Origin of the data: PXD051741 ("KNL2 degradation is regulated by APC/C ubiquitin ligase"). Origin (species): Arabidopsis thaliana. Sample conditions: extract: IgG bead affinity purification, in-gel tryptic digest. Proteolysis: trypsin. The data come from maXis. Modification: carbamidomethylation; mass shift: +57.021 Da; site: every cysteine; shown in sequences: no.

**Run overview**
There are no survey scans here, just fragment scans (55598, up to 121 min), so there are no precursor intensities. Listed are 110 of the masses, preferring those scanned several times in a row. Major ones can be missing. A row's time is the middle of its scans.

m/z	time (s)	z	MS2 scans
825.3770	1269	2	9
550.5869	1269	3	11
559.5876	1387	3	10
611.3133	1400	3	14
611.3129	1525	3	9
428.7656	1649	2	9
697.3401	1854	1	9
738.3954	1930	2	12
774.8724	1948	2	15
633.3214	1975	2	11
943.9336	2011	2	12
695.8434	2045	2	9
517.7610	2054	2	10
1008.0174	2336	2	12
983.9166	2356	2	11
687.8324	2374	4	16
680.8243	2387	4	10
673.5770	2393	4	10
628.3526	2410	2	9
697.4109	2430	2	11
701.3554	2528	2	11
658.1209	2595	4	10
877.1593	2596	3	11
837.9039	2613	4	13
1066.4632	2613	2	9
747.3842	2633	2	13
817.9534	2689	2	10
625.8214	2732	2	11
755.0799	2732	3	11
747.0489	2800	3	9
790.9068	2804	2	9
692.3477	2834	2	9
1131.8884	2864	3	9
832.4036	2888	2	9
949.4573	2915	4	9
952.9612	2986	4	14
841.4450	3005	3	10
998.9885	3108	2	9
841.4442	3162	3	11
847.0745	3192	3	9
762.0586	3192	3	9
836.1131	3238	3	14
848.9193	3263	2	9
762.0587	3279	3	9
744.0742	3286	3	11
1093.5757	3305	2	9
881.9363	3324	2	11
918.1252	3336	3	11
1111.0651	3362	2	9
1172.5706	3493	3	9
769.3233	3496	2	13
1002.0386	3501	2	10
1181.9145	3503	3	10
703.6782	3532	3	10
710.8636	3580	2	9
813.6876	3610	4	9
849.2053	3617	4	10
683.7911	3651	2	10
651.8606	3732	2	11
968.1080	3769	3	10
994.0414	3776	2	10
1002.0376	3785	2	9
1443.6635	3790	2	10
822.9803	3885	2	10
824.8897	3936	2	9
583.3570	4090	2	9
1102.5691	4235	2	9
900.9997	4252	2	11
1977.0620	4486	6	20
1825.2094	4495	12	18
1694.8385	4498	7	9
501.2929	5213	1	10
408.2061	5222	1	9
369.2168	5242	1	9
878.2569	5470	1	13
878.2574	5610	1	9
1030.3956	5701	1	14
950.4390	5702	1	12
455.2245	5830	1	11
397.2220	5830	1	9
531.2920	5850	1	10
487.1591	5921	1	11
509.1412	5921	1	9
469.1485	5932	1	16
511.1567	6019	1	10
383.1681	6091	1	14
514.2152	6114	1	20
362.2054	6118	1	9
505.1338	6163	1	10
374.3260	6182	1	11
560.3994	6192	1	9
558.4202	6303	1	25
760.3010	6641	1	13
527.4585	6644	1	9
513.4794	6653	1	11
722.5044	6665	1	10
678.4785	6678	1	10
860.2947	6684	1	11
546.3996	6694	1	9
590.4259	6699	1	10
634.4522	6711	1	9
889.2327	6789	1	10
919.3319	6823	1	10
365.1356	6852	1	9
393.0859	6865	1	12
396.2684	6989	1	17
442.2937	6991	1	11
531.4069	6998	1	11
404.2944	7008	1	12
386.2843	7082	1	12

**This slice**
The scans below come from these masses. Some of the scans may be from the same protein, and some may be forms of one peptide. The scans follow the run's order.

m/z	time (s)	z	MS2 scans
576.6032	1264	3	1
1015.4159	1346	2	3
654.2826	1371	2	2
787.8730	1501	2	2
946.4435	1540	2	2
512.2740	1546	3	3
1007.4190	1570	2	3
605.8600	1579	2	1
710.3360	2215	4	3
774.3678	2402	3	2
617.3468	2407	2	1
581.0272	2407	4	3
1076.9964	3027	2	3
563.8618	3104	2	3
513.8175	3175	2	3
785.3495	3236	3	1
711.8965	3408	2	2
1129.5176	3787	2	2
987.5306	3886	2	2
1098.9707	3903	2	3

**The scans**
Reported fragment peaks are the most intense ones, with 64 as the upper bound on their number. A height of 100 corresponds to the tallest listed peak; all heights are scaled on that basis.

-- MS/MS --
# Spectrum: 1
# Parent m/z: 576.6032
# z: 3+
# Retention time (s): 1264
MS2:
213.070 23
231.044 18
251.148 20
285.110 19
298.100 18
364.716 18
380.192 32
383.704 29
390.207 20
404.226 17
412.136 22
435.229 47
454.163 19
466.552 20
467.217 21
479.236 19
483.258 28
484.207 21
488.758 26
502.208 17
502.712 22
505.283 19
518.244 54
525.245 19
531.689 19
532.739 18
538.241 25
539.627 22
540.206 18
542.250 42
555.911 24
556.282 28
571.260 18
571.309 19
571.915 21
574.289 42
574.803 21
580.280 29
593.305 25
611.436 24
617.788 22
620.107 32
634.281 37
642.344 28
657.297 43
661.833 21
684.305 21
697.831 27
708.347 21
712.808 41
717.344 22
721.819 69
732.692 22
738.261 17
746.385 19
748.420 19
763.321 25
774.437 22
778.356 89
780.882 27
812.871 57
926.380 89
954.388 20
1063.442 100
Peptide candidates: {"TAIEHIHYEDENTR": "99%"}
Annotated peaks:
380.192  int IEH
390.207  y3
634.281  y5
657.297  y10^2
712.808  y11-H2O^2
721.819  y11^2
763.321  y6
778.356  y12^2
926.380  y7
1063.442  y8

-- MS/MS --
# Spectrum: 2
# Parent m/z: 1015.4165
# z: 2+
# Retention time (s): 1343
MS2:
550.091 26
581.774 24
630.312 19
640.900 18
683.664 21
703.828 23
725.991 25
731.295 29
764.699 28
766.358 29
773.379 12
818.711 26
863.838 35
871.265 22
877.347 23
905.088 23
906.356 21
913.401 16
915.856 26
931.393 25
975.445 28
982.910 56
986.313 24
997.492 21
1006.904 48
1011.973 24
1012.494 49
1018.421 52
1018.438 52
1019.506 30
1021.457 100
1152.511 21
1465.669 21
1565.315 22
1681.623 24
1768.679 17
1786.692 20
Peptide candidates: {"KDNDEEM[+15.9949]YGNADEQLDK": "90%"}
Annotated peaks:
731.295  b6
1006.904  precursor-NH3^2
1152.511  y10
1768.679  b15
1786.692  y15

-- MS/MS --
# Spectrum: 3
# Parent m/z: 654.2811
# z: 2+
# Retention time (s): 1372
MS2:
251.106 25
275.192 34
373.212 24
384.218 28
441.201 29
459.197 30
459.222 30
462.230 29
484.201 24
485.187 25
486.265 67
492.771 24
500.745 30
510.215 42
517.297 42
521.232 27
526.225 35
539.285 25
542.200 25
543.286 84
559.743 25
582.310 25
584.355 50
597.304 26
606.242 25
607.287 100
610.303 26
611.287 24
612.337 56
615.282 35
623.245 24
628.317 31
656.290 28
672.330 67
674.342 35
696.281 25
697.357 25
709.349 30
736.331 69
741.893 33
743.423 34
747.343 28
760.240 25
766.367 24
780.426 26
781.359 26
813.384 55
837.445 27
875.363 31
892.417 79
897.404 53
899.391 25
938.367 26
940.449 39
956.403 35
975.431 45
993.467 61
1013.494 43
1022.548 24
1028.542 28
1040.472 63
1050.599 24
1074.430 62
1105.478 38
Peptide candidates: {"SYTGYEPTSM[+15.9949]R": "80%", "other": "20%"}
Annotated peaks:
251.106  b2
441.201  y7-H2O^2
543.286  y5-CH4SO
607.287  y5
672.330  y6-CH4SO
736.331  y6
892.417  y8-CH4SO
899.391  b8
956.403  y8
993.467  y9-CH4SO

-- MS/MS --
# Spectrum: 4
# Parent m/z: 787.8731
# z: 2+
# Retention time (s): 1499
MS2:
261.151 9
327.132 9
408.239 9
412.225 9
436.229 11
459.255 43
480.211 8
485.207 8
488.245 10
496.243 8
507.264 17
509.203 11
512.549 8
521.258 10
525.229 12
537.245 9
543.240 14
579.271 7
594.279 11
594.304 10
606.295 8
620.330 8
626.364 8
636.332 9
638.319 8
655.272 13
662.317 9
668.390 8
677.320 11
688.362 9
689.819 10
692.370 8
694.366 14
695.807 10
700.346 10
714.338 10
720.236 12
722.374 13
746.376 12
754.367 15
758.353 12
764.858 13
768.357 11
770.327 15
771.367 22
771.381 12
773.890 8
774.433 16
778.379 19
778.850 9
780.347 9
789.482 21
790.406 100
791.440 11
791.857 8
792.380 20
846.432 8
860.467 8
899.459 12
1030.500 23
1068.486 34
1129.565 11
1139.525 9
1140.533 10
Peptide candidates: {"IAGGHASSGNSFWQR": "90%"}
Annotated peaks:
436.229  b5
507.264  b6
594.304  b7
636.332  y4
695.807  y13^2
1068.486  y9
1139.525  y10
1140.533  y10 M+1

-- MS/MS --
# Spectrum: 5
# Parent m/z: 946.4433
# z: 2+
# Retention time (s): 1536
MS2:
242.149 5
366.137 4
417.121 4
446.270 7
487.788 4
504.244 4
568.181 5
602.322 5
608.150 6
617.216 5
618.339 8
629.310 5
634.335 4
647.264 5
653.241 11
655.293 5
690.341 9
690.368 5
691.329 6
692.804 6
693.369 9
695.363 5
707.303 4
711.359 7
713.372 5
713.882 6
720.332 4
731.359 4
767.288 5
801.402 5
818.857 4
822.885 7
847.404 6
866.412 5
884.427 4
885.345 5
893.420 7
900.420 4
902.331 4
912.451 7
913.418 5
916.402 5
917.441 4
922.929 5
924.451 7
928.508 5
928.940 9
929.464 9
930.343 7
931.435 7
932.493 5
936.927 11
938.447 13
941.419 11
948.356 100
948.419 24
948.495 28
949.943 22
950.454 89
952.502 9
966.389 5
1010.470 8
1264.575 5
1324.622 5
Peptide candidates: no peptide assigned

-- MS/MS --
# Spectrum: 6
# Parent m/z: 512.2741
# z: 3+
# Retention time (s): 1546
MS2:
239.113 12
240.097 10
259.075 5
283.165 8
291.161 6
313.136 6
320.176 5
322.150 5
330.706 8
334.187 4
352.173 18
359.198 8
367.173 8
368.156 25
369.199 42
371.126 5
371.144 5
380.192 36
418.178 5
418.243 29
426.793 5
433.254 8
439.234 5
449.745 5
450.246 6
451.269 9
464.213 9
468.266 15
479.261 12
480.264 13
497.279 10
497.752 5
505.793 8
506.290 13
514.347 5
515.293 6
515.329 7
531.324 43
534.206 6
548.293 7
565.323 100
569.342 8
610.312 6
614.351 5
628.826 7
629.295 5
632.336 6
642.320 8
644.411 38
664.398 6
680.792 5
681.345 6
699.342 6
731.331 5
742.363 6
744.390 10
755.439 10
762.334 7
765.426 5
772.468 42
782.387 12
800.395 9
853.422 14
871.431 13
Peptide candidates: {"ELHVYGTAVPVHGR": "99%"}
Annotated peaks:
283.165  y5^2
334.187  int PVH
352.173  y3-NH3
369.199  y3
380.192  b3
433.254  int VPVH
451.269  a4
468.266  y4
479.261  b4
548.293  y5-NH3
565.323  y5
642.320  b5
664.398  y6
681.345  b6-H2O
699.342  b6
782.387  b7-H2O
800.395  b7
853.422  b8-H2O
871.431  b8

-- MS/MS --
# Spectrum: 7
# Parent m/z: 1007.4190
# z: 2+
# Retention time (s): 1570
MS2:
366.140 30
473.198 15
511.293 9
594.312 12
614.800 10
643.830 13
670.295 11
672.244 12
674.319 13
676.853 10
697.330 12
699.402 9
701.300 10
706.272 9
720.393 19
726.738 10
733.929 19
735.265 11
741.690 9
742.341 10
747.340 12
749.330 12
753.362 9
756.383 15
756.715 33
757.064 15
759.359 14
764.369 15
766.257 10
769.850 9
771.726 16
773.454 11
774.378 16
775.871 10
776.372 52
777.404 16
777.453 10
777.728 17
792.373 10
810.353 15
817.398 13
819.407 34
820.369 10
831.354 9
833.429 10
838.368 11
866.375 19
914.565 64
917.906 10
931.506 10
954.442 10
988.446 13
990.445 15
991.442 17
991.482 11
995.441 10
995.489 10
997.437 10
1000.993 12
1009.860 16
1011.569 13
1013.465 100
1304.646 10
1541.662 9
Peptide candidates: {"KDNDEEMYGNADEQLDK": "60%", "other": "40%"}
Annotated peaks:
473.198  b4
747.340  y6
1541.662  y13

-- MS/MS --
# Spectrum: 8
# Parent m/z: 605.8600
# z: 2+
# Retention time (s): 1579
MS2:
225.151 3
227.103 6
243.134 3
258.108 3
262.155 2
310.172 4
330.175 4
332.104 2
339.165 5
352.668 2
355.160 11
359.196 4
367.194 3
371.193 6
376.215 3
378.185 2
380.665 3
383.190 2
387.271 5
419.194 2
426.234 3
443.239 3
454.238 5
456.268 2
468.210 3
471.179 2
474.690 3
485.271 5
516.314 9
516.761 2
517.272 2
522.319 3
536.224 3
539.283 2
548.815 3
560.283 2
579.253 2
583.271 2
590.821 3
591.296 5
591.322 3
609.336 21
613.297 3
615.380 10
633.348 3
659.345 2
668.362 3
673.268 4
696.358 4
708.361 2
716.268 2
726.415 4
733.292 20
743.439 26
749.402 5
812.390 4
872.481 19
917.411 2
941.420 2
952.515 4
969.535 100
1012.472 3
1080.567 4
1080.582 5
Peptide candidates: {"IKPEQVELVR": "99%"}
Annotated peaks:
227.103  int PE
243.134  int EL
258.108  int EQ
355.160  int PEQ
387.271  y3
485.271  y8^2
516.314  y4
583.271  int PEQVE
615.380  y5
696.358  int PEQVEL
726.415  y6-NH3
743.439  y6
872.481  y7
952.515  y8-NH3
969.535  y8

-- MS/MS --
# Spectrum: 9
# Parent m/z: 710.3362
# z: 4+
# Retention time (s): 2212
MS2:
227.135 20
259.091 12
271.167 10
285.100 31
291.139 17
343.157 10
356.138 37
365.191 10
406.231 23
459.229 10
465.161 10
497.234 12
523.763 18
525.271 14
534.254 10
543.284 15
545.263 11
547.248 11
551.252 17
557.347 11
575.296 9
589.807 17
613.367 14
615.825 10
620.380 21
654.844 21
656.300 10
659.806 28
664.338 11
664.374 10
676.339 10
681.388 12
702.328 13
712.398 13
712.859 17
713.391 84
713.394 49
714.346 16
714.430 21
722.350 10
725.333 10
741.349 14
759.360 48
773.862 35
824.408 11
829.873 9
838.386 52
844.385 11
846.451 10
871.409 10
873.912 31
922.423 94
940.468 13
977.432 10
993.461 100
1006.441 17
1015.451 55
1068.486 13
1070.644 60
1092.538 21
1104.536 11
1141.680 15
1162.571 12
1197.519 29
Peptide candidates: {"NLHDALSGHTSANVEEAVAYSEHSATK": "99%"}
Annotated peaks:
259.091  int EE
365.191  b3
406.231  y4
497.234  y9^2
525.271  y5-H2O
543.284  y5
551.252  b5
659.806  b13^2
664.338  b6
702.328  y13-H2O^2
741.349  y7-H2O
759.360  y7
773.862  b15^2
829.873  b16-NH3^2
838.386  b16^2
873.912  b17^2
922.423  y8
993.461  y9
1092.538  y10

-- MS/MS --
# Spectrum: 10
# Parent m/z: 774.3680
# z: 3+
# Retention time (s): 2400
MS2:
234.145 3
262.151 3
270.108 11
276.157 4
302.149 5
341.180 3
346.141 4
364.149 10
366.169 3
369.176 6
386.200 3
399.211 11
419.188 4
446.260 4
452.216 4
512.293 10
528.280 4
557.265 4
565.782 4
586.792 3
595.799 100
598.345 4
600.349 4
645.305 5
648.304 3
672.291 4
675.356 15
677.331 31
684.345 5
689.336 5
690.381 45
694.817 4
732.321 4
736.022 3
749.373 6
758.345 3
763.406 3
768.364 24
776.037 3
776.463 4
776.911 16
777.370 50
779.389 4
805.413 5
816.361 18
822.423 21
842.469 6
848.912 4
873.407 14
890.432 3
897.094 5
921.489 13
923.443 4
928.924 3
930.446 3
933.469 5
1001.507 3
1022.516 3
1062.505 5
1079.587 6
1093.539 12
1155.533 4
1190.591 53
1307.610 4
Peptide candidates: {"DRPVEFEKEEEQDPFGLEK": "99%"}
Annotated peaks:
276.157  y2
302.149  int PFG
446.260  y4
557.265  b9-NH3^2
565.782  b9^2
690.381  y6
694.817  b11^2
736.022  y18^3
768.364  precursor-H2O^3
805.413  y7
816.361  b13^2
873.407  b7
933.469  y8
1001.507  b8
1062.505  y9

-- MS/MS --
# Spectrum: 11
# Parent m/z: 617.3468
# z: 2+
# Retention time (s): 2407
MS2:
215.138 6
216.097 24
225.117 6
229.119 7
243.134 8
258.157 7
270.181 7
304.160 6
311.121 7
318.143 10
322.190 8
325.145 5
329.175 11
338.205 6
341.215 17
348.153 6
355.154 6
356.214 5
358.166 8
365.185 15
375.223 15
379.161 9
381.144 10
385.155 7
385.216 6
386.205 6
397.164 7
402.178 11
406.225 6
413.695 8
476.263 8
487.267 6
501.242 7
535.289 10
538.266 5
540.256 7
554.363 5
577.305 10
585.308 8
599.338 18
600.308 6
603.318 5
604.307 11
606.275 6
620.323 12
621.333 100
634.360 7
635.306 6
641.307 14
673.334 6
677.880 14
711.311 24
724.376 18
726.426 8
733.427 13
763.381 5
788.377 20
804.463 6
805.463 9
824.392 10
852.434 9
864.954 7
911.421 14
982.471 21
Peptide candidates: {"TASGIAVVAVMSK": "90%"}
Annotated peaks:
365.185  y3
535.289  y5
634.360  y6
733.427  y7
804.463  y8

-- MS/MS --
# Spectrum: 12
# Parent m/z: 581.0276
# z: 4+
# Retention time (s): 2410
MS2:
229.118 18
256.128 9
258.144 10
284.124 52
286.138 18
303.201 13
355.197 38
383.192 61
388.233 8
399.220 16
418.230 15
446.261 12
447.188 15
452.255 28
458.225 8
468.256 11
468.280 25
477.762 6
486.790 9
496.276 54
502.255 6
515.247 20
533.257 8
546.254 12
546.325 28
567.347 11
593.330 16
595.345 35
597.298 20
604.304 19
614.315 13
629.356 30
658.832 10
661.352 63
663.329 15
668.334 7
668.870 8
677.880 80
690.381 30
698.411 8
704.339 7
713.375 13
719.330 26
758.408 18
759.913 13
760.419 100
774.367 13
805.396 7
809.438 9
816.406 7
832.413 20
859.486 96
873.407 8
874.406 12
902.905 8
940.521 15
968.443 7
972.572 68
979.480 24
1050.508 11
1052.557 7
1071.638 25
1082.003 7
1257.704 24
The same neutral mass as scan 10, in a different charge state and at about the same time. The peaks in common include that scan's b7, y4 and y6.
Peptide candidates: {"DRPVEFEKEEEQDPFGLEK": "90%"}
Annotated peaks:
258.144  y2-H2O
446.261  y4
468.256  b4
593.330  y5
597.298  b5
690.381  y6
774.367  precursor^3
873.407  b7
968.443  y16-NH3^2

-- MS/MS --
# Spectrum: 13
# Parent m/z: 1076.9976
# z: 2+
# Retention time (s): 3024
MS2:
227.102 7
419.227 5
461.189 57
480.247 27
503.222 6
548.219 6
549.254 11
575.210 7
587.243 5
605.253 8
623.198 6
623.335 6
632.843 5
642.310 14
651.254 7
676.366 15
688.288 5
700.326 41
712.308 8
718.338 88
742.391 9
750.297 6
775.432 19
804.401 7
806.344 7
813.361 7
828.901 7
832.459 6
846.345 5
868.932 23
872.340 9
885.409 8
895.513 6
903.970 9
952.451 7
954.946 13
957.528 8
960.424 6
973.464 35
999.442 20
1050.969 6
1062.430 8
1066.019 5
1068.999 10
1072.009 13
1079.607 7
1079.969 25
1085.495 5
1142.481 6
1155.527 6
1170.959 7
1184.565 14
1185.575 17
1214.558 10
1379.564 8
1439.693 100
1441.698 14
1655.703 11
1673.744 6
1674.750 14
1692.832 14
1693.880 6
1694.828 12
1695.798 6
Peptide candidates: {"APDPVPVVGTNLDQDSSPESE": "90%"}
Annotated peaks:
461.189  y4
480.247  b5
548.219  y5
676.366  b7
775.432  b8
832.459  b9
1673.744  y16
1692.832  b17

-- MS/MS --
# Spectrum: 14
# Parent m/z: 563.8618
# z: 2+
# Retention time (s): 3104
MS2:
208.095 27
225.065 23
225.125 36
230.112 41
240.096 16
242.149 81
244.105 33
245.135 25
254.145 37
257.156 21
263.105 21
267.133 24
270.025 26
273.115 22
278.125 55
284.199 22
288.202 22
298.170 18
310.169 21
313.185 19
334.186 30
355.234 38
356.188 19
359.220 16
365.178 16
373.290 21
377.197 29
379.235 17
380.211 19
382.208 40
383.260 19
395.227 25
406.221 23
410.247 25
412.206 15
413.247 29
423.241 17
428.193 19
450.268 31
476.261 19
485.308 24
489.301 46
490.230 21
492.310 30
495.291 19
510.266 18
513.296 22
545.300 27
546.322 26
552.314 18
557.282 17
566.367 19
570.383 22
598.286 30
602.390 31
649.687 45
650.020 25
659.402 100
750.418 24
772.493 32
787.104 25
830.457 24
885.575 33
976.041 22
Peptide candidates: {"LQILGLGTALK": "99%"}
Annotated peaks:
225.125  b2-NH3
230.112  int GTA
242.149  b2
355.234  b3
489.301  y5
602.390  y6
659.402  y7
772.493  y8
885.575  y9

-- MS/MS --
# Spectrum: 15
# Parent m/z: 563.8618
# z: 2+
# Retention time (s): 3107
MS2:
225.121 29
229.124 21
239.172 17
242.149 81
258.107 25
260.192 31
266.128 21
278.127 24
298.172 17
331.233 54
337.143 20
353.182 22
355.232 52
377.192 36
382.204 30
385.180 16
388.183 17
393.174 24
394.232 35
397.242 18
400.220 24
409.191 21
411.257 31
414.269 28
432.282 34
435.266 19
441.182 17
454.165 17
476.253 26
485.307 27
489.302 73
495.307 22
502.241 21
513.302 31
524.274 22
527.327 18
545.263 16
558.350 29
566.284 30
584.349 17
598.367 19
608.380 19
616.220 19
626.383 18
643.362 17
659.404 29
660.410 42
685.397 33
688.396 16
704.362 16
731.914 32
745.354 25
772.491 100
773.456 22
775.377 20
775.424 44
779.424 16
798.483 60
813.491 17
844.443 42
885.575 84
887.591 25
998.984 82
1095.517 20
The same precursor as scan 14 and at about the same time. Shared peaks include scan 14's b2, b3, y5, y7, y8 and y9.
Peptide candidates: {"LQILGLGTALK": "99%"}
Annotated peaks:
225.121  b2-NH3
242.149  b2
260.192  y2
331.233  y3
355.232  b3
414.269  y4-H2O
432.282  y4
489.302  y5
659.404  y7
772.491  y8
885.575  y9

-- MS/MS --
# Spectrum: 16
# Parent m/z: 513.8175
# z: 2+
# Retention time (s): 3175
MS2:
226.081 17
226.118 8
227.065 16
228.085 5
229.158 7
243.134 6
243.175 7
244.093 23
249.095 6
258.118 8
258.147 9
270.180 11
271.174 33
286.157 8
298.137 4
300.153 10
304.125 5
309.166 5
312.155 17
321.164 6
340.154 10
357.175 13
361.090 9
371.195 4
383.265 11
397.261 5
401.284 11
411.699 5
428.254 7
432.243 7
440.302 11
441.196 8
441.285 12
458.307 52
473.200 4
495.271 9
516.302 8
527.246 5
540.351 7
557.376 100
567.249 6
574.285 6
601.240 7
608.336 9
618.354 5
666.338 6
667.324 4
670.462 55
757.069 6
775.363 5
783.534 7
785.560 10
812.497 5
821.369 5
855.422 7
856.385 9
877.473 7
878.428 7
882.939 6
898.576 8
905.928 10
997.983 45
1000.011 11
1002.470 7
Peptide candidates: {"QDILVGLLR": "99%"}
Annotated peaks:
226.081  b2-H2O
227.065  b2-NH3
244.093  b2
270.180  int LVG
271.174  y2-NH3
340.154  b3-NH3
357.175  b3
383.265  int ILVG
401.284  y3
441.285  y4-NH3
458.307  y4
540.351  y5-NH3
557.376  y5
608.336  b6-H2O
670.462  y6
783.534  y7
898.576  y8

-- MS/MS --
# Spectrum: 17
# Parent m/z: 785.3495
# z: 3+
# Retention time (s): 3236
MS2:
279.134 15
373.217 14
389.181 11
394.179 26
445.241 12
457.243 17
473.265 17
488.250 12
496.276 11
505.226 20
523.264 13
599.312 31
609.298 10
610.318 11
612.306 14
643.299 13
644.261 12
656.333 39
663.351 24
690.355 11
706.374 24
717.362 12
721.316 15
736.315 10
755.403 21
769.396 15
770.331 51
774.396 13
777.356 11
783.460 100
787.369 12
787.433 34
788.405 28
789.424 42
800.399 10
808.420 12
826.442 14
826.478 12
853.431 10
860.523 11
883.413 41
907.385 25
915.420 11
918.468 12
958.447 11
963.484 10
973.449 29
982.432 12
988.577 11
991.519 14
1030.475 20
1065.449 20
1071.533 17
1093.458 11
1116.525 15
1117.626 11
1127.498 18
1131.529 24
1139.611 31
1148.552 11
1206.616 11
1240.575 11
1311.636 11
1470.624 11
Peptide candidates: {"RDYTANEGWETFLSYEDTR via the M+1 peak": "90%"}
Annotated peaks:
721.316  b6
770.331  y6
883.413  y7
907.385  b8
1030.475  y8
1093.458  b9
1131.529  y9
1470.624  b12

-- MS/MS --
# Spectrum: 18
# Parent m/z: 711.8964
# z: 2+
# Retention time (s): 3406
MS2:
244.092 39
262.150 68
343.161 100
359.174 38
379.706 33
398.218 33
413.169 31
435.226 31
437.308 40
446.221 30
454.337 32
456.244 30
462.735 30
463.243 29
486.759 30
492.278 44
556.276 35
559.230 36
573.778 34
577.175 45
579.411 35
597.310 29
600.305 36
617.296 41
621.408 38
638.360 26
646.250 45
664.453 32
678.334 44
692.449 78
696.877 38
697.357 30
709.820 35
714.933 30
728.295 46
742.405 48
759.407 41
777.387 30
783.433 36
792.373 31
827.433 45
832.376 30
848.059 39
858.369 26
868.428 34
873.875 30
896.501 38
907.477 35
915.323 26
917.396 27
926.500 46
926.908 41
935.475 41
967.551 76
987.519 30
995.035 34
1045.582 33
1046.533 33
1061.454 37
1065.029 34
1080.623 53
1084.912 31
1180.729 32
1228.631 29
Peptide candidates: {"NEVIALMNLLHR": "90%"}
Annotated peaks:
244.092  b2
343.161  b3
456.244  b4
783.433  y6
868.428  b8-NH3
896.501  y7
967.551  y8
1080.623  y9

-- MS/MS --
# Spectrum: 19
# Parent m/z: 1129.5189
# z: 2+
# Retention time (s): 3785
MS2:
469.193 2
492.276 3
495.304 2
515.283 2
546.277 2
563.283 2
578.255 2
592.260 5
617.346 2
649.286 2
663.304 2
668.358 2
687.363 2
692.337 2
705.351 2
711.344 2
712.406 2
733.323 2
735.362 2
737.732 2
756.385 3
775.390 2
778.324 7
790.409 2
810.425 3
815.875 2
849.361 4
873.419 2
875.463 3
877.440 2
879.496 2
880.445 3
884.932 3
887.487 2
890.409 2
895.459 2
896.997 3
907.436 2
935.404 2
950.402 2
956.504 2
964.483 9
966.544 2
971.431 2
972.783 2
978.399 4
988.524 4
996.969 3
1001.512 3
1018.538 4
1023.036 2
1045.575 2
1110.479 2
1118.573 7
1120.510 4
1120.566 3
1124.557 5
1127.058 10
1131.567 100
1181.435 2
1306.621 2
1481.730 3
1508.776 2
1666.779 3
Peptide candidates: {"AEDYLGEAEYETGNVIEDLK": "90%"}
Annotated peaks:
592.260  b5
617.346  y5
649.286  b6
705.351  y12^2
778.324  b7
849.361  b8
887.487  y8
950.402  a9
978.399  b9
988.524  y9
1120.510  precursor-H2O^2
1666.779  y15

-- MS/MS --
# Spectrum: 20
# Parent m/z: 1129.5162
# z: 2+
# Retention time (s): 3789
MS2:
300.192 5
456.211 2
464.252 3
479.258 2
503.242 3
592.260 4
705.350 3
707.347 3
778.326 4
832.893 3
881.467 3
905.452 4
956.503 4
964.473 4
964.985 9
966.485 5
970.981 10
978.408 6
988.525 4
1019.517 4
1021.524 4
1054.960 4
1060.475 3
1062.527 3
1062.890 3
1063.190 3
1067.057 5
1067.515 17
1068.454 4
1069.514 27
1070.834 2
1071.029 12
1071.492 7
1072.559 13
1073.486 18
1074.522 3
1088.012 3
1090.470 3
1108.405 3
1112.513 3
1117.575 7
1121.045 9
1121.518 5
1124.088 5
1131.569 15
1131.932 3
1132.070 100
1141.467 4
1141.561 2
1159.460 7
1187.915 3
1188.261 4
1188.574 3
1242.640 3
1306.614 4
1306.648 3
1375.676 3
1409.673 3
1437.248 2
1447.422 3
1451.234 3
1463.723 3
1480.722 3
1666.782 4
The same precursor as scan 19 and at about the same time. Shared peaks include scan 19's b5, b7, b9, y9, y12^2 and y15.
Peptide candidates: {"AEDYLGEAEYETGNVIEDLK": "90%"}
Annotated peaks:
592.260  b5
705.350  y12^2
778.326  b7
978.408  b9
988.525  y9
1117.575  y10
1141.467  b10
1409.673  y12
1480.722  y13
1666.782  y15

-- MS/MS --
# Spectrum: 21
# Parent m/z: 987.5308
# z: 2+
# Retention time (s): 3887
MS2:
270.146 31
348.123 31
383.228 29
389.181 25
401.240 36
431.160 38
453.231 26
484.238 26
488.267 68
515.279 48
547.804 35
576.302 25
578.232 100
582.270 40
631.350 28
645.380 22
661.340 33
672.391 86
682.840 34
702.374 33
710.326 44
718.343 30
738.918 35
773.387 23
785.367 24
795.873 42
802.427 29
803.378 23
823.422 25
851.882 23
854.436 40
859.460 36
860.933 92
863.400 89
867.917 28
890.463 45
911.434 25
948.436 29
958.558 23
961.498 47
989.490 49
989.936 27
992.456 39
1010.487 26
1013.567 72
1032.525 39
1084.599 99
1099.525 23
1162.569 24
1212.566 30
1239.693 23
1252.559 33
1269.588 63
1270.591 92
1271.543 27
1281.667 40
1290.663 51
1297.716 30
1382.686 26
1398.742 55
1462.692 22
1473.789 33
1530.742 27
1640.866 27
Peptide candidates: {"EVYALTGGVAPLMPSIDLK": "90%"}
Annotated peaks:
576.302  b5
672.391  y6
773.387  b8-H2O
890.463  b9
961.498  b10
1013.567  y9
1084.599  y10
1297.716  y13

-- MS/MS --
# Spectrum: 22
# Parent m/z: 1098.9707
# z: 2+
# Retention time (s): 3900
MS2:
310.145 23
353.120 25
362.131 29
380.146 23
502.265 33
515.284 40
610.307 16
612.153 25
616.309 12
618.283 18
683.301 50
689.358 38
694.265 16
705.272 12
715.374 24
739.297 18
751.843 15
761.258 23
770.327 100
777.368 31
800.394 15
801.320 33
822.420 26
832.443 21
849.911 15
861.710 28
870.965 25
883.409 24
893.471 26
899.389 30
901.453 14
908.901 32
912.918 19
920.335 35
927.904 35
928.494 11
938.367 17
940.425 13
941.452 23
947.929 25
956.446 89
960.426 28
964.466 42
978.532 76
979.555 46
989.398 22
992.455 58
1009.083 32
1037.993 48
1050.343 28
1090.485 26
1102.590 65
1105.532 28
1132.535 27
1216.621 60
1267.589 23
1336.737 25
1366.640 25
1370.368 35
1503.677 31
Peptide candidates: {"DYTANEGWETFLSYEDTR": "90%"}
Annotated peaks:
362.131  b3-H2O
380.146  b3
683.301  y5
694.265  b6
770.327  y6
883.409  y7
920.335  b8-NH3
1503.677  y12

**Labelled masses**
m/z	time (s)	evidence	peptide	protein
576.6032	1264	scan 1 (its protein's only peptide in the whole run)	TAIEHIHYEDENTR	CAS1 (rests on one peptide)
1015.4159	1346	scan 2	KDNDEEM[+15.9949]YGNADEQLDK	SKIP
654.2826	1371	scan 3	SYTGYEPTSM[+15.9949]R (uncertain)	HAG3, if the peptide is right
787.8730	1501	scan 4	IAGGHASSGNSFWQR	AERO2
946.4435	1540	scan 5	unknown	-
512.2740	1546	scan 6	ELHVYGTAVPVHGR	HAG3
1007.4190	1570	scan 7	KDNDEEMYGNADEQLDK (uncertain)	SKIP, if the peptide is right
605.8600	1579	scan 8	IKPEQVELVR	HAG3
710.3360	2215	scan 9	NLHDALSGHTSANVEEAVAYSEHSATK	HAG3
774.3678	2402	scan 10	DRPVEFEKEEEQDPFGLEK	SKIP
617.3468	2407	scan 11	TASGIAVVAVMSK	HAG3
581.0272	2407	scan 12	DRPVEFEKEEEQDPFGLEK	SKIP
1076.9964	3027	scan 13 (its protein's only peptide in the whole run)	APDPVPVVGTNLDQDSSPESE	SUN1 (rests on one peptide)
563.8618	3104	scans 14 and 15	LQILGLGTALK	AERO2
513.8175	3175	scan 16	QDILVGLLR	HAG3
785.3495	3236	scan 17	RDYTANEGWETFLSYEDTR via the M+1 peak	HAG3
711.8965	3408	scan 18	NEVIALMNLLHR	AERO2
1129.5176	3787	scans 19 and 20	AEDYLGEAEYETGNVIEDLK	AERO2
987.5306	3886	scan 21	EVYALTGGVAPLMPSIDLK	SWC4
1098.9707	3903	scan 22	DYTANEGWETFLSYEDTR	HAG3

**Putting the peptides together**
- Scans 2, 10 and 12: 2 peptides of SNW/SKI-interacting protein (SKIP, O80653). These scans cover residues 502-518 and 543-561 of its 613 residues. Scan 7 may belong here too.
- Scans 4, 14, 15, 18, 19 and 20: 4 peptides of Endoplasmic reticulum oxidoreductin-2 (AERO2, Q7X9I4). These scans cover residues 299-318, 383-393, 413-424 and 442-456 of its 472 residues.
- Scans 6, 8, 9, 11, 16, 17 and 22: 7 peptides of Elongator complex protein 3 (HAG3, Q93ZR1). These scans cover residues 101-113, 206-232, 433-470 and 492-505 of its 565 residues. Scan 3 may belong here too.